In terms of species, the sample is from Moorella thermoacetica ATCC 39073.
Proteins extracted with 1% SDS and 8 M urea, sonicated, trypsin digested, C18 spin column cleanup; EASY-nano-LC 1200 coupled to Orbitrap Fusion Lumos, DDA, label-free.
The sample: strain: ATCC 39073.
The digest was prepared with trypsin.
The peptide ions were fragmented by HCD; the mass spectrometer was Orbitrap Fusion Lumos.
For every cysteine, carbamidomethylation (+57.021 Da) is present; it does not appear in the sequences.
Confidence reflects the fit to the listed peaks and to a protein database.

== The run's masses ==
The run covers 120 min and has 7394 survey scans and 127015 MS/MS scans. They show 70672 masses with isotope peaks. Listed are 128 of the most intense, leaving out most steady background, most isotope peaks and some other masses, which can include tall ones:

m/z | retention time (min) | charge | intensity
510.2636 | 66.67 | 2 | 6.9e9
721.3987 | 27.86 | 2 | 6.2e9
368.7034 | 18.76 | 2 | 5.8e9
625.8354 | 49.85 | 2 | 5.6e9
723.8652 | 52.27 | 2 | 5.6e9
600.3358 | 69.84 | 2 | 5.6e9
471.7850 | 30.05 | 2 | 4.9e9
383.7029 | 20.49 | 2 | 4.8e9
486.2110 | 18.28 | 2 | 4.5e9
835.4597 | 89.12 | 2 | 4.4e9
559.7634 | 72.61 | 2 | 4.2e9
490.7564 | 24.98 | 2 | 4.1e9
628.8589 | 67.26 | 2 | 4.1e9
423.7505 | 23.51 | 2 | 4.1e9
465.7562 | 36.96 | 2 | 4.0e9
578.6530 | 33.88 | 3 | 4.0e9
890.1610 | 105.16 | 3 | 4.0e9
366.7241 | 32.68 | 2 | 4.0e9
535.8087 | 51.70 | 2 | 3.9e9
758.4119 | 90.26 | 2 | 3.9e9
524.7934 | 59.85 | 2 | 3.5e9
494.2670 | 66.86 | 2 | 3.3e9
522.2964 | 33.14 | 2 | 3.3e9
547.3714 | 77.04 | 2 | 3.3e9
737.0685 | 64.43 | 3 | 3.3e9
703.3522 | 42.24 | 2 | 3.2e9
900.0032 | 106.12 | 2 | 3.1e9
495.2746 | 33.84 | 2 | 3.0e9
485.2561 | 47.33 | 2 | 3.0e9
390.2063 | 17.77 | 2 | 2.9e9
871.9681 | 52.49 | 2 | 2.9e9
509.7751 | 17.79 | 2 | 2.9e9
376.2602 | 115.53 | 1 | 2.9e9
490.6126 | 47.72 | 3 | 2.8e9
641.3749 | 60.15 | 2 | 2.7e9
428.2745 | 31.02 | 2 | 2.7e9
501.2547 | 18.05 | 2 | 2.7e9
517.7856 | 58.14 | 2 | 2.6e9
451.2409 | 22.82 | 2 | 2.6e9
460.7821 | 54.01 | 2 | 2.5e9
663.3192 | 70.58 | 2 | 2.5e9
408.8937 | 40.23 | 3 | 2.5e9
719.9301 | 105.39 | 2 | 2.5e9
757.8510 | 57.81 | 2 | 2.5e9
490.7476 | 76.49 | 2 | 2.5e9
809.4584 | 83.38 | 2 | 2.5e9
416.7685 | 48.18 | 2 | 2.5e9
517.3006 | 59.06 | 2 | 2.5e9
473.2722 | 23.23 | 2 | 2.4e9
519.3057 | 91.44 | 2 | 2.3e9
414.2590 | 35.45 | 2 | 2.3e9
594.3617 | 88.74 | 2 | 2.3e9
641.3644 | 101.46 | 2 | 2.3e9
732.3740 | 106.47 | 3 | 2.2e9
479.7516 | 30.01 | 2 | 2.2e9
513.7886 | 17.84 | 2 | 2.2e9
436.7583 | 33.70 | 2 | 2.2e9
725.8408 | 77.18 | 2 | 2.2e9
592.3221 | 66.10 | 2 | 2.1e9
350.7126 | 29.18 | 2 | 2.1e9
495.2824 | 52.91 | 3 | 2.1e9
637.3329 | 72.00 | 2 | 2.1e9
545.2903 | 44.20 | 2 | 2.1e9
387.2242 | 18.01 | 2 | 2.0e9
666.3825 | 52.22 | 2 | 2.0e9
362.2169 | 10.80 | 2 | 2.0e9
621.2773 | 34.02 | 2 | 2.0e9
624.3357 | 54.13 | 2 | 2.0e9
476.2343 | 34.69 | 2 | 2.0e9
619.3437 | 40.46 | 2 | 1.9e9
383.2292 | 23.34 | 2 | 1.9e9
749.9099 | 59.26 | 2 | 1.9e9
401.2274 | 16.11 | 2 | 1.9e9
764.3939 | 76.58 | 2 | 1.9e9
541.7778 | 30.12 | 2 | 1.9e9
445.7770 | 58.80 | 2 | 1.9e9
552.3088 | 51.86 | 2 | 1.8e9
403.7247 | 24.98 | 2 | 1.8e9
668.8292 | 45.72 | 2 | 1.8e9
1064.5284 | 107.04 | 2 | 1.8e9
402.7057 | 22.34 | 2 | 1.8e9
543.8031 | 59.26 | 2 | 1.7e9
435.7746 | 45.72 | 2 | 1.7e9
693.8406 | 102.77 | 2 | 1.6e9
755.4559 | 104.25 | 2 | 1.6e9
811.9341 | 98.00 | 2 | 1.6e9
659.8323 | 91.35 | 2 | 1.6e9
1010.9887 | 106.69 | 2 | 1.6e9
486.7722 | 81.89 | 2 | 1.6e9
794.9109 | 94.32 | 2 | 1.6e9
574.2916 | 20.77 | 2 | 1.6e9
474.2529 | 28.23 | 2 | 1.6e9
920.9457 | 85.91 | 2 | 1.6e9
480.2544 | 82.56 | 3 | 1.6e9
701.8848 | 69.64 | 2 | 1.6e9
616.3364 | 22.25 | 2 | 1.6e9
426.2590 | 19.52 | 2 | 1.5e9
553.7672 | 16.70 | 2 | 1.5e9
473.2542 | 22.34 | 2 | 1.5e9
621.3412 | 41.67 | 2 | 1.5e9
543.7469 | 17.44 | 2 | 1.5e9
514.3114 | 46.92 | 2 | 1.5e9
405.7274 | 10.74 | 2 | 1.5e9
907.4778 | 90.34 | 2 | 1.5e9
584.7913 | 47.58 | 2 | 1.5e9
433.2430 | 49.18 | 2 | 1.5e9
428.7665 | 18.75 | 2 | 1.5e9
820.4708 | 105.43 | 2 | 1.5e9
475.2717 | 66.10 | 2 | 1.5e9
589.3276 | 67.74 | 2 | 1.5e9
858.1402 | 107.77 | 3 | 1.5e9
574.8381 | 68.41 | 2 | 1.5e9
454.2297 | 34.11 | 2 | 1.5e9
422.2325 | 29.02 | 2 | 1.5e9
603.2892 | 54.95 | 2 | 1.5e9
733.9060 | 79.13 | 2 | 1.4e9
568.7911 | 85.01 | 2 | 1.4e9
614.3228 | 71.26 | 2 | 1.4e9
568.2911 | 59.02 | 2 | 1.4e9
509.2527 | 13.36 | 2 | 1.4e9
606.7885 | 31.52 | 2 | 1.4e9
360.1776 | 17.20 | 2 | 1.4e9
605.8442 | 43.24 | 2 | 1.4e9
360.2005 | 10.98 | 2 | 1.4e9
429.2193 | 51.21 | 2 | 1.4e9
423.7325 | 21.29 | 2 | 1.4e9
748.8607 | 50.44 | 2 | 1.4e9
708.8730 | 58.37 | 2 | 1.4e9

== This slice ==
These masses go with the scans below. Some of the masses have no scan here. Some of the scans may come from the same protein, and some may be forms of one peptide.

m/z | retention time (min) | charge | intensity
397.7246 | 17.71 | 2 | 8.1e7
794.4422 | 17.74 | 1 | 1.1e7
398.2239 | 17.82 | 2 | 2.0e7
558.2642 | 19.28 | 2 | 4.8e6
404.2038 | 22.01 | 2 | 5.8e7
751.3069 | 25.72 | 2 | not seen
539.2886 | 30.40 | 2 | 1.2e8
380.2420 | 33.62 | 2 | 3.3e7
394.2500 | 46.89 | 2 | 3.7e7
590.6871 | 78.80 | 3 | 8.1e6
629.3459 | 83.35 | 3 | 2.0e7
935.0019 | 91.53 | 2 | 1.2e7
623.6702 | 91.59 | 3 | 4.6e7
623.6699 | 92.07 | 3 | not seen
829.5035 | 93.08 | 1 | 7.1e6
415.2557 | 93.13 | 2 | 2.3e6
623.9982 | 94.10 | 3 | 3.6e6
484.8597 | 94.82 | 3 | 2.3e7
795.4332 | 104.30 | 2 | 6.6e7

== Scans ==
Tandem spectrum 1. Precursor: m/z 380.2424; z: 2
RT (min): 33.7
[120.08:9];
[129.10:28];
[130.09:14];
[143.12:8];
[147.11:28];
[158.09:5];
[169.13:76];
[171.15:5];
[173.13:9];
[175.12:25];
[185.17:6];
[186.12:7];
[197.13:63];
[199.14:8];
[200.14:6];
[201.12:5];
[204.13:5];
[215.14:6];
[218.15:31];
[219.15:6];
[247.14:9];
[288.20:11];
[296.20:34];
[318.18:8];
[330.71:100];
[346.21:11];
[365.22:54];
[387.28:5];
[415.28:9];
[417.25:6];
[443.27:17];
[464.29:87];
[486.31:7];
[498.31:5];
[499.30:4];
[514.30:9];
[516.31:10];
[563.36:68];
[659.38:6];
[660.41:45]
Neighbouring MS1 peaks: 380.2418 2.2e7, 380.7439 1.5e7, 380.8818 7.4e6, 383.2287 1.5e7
Plausible peptides:
1. VPVVFAK - 0.99
Annotated peaks:
Imm-F	120.08
y(1)-H2O	129.10
y(1)-NH3	130.09
y(1)	147.11
a(2)	169.13
internal VV-CO	171.15
b(2)	197.13
internal VV	199.14
y(2)-H2O	200.14
y(2)-NH3	201.12
y(2)	218.15
internal VF-CO	219.15
internal VF	247.14
b(3)	296.20
internal VFA	318.18
y(6)^2+	330.71
internal VVF	346.21
y(3)	365.22
internal VVFA	417.25
internal PVVF	443.27
y(4)	464.29
internal PVVFA	514.30
y(5)	563.36
y(6)	660.41

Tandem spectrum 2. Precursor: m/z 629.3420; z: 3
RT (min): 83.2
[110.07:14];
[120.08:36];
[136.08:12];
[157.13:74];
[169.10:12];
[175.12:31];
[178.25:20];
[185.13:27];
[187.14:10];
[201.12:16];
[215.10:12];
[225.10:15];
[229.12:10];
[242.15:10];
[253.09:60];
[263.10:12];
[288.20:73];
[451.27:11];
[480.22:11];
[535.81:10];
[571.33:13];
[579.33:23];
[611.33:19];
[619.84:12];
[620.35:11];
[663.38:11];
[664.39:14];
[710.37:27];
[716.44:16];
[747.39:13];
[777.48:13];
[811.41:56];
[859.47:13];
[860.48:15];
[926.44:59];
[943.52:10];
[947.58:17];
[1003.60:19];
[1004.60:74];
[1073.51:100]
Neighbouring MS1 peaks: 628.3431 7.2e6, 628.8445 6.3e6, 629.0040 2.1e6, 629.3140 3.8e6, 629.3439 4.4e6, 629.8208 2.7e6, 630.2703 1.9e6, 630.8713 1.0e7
Plausible peptides:
1. VDSFLNHQIDPVLM[Oxidation]LK at M+1 - 0.30
2. another sequence or form - 0.70
Annotated peaks:
Imm-H	110.07
Imm-F	120.08
b(2)	215.10
y(6)	716.44

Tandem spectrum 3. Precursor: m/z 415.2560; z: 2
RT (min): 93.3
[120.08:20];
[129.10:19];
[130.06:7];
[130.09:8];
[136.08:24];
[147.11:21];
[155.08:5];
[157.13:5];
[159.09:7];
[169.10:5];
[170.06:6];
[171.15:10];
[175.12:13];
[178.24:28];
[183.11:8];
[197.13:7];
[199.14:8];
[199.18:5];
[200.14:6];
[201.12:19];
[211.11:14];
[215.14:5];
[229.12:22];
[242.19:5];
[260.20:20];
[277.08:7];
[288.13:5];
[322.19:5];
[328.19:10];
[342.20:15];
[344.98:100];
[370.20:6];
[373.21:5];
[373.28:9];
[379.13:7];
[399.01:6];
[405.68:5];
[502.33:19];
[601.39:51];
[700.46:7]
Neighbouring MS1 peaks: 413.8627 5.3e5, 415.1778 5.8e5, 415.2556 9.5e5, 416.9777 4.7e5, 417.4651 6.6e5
Plausible peptides:
1. [Acetyl]-SVVELLK - 0.99
Annotated peaks:
y(1)-H2O	129.10
y(1)-NH3	130.09
y(1)	147.11
a(2)	201.12
b(2)-H2O	211.11
b(2)	229.12
y(2)-H2O	242.19
y(2)	260.20
b(3)	328.19
internal VEL	342.20
y(3)	373.28
y(4)	502.33
y(5)	601.39
y(6)	700.46

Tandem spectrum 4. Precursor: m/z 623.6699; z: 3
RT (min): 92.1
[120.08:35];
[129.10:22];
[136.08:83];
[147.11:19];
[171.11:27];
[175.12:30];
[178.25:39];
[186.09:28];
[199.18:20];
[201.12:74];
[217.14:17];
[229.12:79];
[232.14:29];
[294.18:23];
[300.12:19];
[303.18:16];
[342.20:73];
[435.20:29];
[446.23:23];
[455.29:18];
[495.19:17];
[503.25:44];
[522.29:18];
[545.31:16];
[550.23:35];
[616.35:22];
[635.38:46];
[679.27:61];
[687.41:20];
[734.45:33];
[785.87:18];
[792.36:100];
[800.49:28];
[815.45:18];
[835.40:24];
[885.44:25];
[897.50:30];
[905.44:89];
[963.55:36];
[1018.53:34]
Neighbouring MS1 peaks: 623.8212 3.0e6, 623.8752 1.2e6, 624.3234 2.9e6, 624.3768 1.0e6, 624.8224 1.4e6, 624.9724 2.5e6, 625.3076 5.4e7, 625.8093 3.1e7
Plausible peptides:
1. VDSFLNHQIDPVLMLK - 0.60
2. another sequence or form - 0.40
Annotated peaks:
Imm-F	120.08
y(1)-H2O	129.10
y(1)	147.11
y(7)	815.45
Looks chimeric with: DLLLLEDEMR (2+), giving y(1) 175.12, b(2) 229.12, b(3) 342.20, y(3) 435.20, b(4) 455.29, y(4) 550.23, y(5) 679.27, y(6) 792.36, y(7) 905.44, y(8) 1018.53

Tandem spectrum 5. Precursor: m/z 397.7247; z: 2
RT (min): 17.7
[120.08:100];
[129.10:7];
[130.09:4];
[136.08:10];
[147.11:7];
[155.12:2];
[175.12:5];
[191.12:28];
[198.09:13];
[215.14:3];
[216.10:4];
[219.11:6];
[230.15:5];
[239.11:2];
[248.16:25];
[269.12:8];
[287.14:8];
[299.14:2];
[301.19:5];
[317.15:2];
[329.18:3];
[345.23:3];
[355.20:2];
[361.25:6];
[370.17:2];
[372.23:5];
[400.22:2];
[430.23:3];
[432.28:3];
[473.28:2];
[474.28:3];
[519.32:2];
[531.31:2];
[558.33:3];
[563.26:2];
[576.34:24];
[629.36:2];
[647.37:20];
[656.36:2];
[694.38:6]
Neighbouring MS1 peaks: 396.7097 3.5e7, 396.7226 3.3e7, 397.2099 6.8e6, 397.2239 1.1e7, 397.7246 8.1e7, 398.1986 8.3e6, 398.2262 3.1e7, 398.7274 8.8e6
Plausible peptides:
1. FAGSAITK - 0.99
Annotated peaks:
Imm-F	120.08
y(1)-H2O	129.10
y(1)-NH3	130.09
y(1)	147.11
a(2)	191.12
internal AGS-H2O	198.09
internal IT	215.14
internal AGS	216.10
b(2)	219.11
y(2)-H2O	230.15
y(2)	248.16
internal AGSA	287.14
internal GSAI	329.18
y(3)	361.25
y(4)	432.28
y(5)	519.32
y(6)-H2O	558.33
y(6)	576.34
y(7)-H2O	629.36
y(7)	647.37

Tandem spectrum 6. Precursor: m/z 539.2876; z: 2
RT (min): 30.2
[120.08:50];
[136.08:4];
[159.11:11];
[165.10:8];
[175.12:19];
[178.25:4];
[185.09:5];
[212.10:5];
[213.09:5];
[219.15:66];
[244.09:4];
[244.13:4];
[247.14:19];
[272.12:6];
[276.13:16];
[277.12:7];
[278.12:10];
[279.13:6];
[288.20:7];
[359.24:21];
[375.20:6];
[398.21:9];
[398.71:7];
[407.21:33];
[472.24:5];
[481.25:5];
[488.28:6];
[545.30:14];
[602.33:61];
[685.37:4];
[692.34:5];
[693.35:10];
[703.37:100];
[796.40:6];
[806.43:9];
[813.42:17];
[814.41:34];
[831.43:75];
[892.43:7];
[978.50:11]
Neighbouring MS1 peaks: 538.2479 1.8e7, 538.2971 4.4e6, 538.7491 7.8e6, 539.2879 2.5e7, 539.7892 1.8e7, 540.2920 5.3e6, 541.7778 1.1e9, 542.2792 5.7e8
Plausible peptides:
1. VFQTGGEALR - 0.99
Annotated peaks:
Imm-F	120.08
y(1)	175.12
a(2)	219.15
internal GGE	244.09
b(2)	247.14
internal FQ	276.13
y(2)	288.20
y(3)	359.24
b(3)	375.20
y(8)-H2O^2+	407.21
y(4)	488.28
y(5)	545.30
y(6)	602.33
y(7)	703.37
y(8)-H2O	813.42
y(8)-NH3	814.41
y(8)	831.43
y(9)	978.50

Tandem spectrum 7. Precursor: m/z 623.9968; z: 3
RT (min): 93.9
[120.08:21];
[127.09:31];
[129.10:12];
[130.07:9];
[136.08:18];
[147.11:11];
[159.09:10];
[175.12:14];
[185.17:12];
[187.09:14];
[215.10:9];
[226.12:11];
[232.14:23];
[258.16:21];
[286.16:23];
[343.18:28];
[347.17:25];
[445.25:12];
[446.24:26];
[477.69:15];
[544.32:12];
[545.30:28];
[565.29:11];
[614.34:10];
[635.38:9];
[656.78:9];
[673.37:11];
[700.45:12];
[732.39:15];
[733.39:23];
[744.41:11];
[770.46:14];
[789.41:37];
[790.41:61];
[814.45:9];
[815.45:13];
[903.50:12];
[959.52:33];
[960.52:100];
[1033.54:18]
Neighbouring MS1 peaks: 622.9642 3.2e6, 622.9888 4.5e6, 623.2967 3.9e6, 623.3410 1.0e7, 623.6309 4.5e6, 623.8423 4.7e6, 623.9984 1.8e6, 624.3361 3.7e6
Plausible peptides:
1. VDSFLN[Deamidated]HQIDPVLMLK - 0.35
2. VDSFLNHQ[Deamidated]IDPVLMLK - 0.15
3. another sequence or form - 0.50
Annotated peaks (first sequence):
Imm-F	120.08
y(1)-H2O	129.10
y(1)	147.11
b(2)	215.10
y(6)	700.45
y(7)	815.45

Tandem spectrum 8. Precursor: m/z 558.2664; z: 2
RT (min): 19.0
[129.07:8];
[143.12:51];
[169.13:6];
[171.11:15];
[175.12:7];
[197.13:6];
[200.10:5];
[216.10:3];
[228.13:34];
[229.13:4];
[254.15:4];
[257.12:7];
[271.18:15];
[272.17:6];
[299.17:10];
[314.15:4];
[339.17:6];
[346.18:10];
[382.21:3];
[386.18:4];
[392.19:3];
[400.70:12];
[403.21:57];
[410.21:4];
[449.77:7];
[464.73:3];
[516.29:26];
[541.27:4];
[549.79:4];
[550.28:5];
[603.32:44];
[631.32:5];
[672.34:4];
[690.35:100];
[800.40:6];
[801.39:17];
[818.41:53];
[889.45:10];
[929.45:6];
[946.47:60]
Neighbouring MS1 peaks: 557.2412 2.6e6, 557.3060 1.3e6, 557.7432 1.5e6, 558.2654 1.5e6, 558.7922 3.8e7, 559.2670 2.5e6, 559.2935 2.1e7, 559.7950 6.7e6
Plausible peptides: no peptide assigned
Seems to contain ions of: GIGAQSSIGGGGR (2+), giving b(2) 171.11, y(1) 175.12, b(3) 228.13, b(4) 299.17, y(4) 346.18, y(5) 403.21, y(6) 516.29, y(7) 603.32, y(8) 690.35, y(9) 818.41, y(10) 889.45, y(11) 946.47

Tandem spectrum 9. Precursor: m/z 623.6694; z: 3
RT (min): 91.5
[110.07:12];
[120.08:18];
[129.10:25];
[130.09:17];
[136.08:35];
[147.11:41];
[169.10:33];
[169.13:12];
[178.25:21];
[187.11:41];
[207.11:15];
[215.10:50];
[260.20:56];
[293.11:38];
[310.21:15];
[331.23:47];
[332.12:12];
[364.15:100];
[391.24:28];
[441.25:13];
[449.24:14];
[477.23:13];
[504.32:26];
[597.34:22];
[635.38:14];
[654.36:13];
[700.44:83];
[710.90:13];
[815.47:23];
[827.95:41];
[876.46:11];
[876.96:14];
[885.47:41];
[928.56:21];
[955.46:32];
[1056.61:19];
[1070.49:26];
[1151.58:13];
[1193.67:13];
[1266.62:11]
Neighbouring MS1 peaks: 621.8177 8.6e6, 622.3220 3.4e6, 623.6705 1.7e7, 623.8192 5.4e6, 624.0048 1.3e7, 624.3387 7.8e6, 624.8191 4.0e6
Plausible peptides:
1. VDSFLNHQIDPVLMLK - 0.99
Annotated peaks:
Imm-H	110.07
Imm-F	120.08
y(1)-H2O	129.10
y(1)-NH3	130.09
y(1)	147.11
a(2)	187.11
b(2)	215.10
y(2)	260.20
internal PVL	310.21
y(3)	391.24
internal PVLM	441.25
y(4)	504.32
y(10)^2+	597.34
y(11)^2+	654.36
y(6)	700.44
y(12)^2+	710.90
y(7)	815.47
y(14)^2+	827.95
y(15)-H2O^2+	876.46
y(15)-NH3^2+	876.96
y(15)^2+	885.47
y(8)	928.56
y(9)	1056.61
y(10)	1193.67
b(11)	1266.62

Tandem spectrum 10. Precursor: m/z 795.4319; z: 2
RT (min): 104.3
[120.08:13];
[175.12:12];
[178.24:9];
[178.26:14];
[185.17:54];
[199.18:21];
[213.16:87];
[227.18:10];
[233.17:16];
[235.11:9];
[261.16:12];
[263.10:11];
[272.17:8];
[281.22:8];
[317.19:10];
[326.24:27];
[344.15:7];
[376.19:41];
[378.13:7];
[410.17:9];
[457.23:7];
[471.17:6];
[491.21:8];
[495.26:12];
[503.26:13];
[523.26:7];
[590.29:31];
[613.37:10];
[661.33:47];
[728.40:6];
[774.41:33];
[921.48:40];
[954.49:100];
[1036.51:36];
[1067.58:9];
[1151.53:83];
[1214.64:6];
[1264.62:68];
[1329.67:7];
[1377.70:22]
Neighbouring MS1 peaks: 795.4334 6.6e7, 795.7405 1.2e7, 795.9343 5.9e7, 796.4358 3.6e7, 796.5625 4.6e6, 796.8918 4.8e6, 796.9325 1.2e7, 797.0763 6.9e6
Plausible peptides:
1. VLIIDDFLASGEAAR - 0.99
Annotated peaks:
Imm-F	120.08
y(1)	175.12
a(2)	185.17
internal LI-CO	199.18
b(2)	213.16
internal LI	227.18
internal DF-CO	235.11
internal DF	263.10
y(3)	317.19
b(3)	326.24
internal IDD	344.15
internal DDF	378.13
internal IIDD	457.23
internal IDDF	491.21
y(5)	503.26
y(6)	590.29
y(7)	661.33
y(8)	774.41
y(9)	921.48
y(10)	1036.51
y(11)	1151.53
y(12)	1264.62
y(13)	1377.70
Looks chimeric with: LFDFIPEDEVIPR (2+), giving b(2) 261.16, y(2) 272.17, b(3) 376.19, b(4) 523.26, y(5) 613.37, y(6) 728.40, y(8) 954.49, y(9) 1067.58, y(10) 1214.64, y(11) 1329.67

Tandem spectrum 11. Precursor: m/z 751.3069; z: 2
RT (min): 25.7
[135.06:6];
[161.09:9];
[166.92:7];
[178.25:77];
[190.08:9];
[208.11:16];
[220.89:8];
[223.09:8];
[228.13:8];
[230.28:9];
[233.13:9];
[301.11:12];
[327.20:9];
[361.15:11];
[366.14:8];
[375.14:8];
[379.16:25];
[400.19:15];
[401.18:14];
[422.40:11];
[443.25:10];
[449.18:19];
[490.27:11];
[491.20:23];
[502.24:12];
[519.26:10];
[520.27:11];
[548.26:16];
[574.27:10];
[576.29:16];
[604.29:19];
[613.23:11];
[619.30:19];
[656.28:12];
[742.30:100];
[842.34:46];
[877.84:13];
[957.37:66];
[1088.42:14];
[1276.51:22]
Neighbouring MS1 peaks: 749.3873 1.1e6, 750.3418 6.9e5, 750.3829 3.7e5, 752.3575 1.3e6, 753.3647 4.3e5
Plausible peptides:
1. QPSTMDGETYCGR - 0.90
Annotated peaks:
b(2)-H2O	208.11
y(3)-NH3	375.14
y(5)	656.28
parent-H2O^2+	742.30
y(7)	842.34
y(8)	957.37
y(9)	1088.42
y(11)	1276.51

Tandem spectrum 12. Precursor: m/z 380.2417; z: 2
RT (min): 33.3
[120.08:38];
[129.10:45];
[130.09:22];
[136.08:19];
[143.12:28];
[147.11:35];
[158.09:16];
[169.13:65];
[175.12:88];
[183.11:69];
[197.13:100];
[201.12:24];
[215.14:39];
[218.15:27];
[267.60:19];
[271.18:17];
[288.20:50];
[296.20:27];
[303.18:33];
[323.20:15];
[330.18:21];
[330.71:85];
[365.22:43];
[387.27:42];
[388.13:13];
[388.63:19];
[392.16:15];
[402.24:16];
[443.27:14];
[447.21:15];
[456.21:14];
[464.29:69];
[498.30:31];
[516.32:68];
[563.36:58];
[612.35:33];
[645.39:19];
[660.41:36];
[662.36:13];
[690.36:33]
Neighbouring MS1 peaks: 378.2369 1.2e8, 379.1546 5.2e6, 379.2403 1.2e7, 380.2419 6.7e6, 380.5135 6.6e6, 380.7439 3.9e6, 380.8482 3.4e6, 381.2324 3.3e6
The same precursor as scan 1 and at about the same time. Shared peaks include scan 1's b(3), y(1), y(2), y(3), y(4), y(5), y(6) and y(6)^2+.
Plausible peptides:
1. VPVVFAK - 0.99
Annotated peaks:
Imm-F	120.08
y(1)-H2O	129.10
y(1)-NH3	130.09
y(1)	147.11
a(2)	169.13
b(2)	197.13
y(2)-NH3	201.12
y(2)	218.15
b(3)	296.20
y(6)^2+	330.71
y(3)	365.22
internal PVVF	443.27
y(4)	464.29
y(5)	563.36
y(6)	660.41

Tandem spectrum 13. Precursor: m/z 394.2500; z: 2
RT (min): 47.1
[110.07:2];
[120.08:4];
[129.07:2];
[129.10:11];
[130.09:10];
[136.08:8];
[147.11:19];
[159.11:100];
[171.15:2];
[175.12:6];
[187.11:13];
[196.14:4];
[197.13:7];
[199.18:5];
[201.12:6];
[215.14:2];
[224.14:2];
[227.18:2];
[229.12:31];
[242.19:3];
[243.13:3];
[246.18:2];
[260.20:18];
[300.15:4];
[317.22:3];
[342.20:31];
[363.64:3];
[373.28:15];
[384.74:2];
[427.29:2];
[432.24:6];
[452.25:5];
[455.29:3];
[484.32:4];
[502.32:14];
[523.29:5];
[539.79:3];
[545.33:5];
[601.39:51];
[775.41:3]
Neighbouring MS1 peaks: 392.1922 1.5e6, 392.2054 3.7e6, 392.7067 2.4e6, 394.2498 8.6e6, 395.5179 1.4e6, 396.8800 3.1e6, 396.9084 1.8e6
Relative to scan 3, the neutral mass is about 42.01 Da lighter. The peaks in common include scan 3's y(1), y(2), y(3), y(4) and y(5). Moved by the same mass: that scan's b(2) to 187.11.
Plausible peptides:
1. SVVELLK - 0.99
Annotated peaks:
y(1)-H2O	129.10
y(1)-NH3	130.09
y(1)	147.11
a(2)	159.11
b(2)	187.11
internal LL-CO	199.18
internal VE-CO	201.12
internal EL-CO	215.14
internal LL	227.18
internal VE	229.12
y(2)-H2O	242.19
internal EL	243.13
y(2)	260.20
internal VEL	342.20
y(3)	373.28
internal VELL	455.29
y(4)-H2O	484.32
y(4)	502.32
y(5)	601.39

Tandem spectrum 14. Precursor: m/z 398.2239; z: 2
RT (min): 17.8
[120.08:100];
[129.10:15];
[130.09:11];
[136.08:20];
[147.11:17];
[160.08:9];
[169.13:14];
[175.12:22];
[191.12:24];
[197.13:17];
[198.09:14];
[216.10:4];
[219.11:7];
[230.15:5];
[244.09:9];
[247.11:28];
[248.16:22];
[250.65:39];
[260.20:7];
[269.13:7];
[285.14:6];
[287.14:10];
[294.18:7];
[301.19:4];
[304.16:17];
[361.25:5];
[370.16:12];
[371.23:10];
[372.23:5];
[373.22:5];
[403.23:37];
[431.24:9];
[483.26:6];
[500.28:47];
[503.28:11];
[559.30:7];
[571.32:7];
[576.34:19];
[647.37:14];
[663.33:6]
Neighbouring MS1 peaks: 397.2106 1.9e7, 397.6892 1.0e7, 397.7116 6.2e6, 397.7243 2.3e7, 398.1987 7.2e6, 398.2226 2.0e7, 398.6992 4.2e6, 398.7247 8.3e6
Plausible peptides:
1. FAGSAITK at M+1 - 0.99
Annotated peaks:
Imm-F	120.08
y(1)-H2O	129.10
y(1)-NH3	130.09
y(1)	147.11
a(2)	191.12
internal AGS-H2O	198.09
internal AGS	216.10
b(2)	219.11
y(2)-H2O	230.15
y(2)	248.16
internal AGSA	287.14
y(3)	361.25
y(6)	576.34
y(7)	647.37

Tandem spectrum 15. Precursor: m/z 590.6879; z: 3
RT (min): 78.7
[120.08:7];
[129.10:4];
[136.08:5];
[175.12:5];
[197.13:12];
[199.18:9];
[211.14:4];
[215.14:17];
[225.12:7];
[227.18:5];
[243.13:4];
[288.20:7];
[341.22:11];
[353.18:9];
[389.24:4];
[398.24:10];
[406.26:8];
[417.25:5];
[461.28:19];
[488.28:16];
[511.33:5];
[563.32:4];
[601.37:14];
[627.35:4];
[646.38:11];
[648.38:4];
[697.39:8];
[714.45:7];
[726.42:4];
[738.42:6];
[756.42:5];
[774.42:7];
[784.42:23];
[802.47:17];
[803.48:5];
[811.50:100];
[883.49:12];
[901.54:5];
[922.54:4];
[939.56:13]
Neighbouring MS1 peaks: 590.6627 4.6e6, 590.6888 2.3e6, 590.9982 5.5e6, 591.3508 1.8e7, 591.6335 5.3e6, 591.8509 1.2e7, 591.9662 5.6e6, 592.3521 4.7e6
Plausible peptides:
1. IITQAGATLVGVGTVIEK - 0.90
Annotated peaks:
y(1)-H2O	129.10
a(2)	199.18
b(2)	227.18
y(3)	389.24
y(6)	646.38
b(8)-H2O	738.42
y(8)	802.47
y(9)	901.54
Looks chimeric with: EIQPLLAELR (2+), giving y(1) 175.12, b(2) 243.13, y(2) 288.20, y(3) 417.25, y(4) 488.28, y(5) 601.37, y(6) 714.45, y(7) 811.50, y(8) 939.56

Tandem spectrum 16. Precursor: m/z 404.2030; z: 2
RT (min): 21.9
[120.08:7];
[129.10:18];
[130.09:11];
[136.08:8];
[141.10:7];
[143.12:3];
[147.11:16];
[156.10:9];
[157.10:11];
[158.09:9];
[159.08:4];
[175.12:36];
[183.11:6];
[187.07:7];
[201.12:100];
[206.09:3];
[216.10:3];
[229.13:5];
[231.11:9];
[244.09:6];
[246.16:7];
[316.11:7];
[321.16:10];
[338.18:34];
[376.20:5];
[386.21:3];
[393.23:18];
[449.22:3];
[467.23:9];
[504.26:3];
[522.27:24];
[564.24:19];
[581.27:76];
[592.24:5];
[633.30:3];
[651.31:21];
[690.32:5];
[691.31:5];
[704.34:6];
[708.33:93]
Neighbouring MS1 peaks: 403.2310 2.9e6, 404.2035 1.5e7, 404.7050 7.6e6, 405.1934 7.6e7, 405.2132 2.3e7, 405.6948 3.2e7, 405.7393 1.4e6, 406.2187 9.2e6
Plausible peptides:
1. VGEEFAR - 0.99
Annotated peaks:
Imm-F	120.08
a(2)	129.10
b(2)	157.10
y(1)-NH3	158.09
internal GE-CO	159.08
y(1)	175.12
internal GE	187.07
y(2)-NH3	229.13
y(2)	246.16
internal GEE	316.11
y(3)-NH3	376.20
y(3)	393.23
y(4)-H2O	504.26
y(4)	522.27
y(5)	651.31
y(6)-H2O	690.32
y(6)	708.33

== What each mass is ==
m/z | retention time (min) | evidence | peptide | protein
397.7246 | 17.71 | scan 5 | FAGSAITK | xpt
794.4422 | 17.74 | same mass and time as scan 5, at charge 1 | FAGSAITK | xpt
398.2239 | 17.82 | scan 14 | FAGSAITK at M+1 | xpt
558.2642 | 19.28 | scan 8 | no label | -
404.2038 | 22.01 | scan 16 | VGEEFAR | xpt
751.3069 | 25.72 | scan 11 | QPSTMDGETYCGR | xpt
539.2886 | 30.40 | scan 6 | VFQTGGEALR | xpt
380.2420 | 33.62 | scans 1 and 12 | VPVVFAK | xpt
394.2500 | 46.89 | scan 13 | SVVELLK | xpt
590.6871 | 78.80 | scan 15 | IITQAGATLVGVGTVIEK | xpt
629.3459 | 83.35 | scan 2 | VDSFLNHQIDPVLM[Oxidation]LK at M+1 (only a guess) | xpt, if the peptide is right
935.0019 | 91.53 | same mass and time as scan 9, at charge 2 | VDSFLNHQIDPVLMLK | xpt
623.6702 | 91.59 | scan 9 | VDSFLNHQIDPVLMLK | xpt
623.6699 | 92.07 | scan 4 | VDSFLNHQIDPVLMLK (uncertain) | xpt, if the peptide is right
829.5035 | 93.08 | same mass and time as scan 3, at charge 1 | [Acetyl]-SVVELLK | xpt
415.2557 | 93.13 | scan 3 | [Acetyl]-SVVELLK | xpt
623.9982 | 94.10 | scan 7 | VDSFLN[Deamidated]HQIDPVLMLK (only a guess) | xpt, if the peptide is right
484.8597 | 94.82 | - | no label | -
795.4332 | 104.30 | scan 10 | VLIIDDFLASGEAAR | xpt

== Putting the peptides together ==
- Scans 1, 3, 5, 6, 9, 10, 11, 12, 13, 14, 15 and 16: 9 peptides of Xanthine phosphoribosyltransferase (xpt, Q2RKK1). These scans cover residues 5-11, 28-50, 52-59, 80-86, 89-101, 126-140 and 145-172 of its 196 residues. Scans 2, 4 and 7 may belong here too.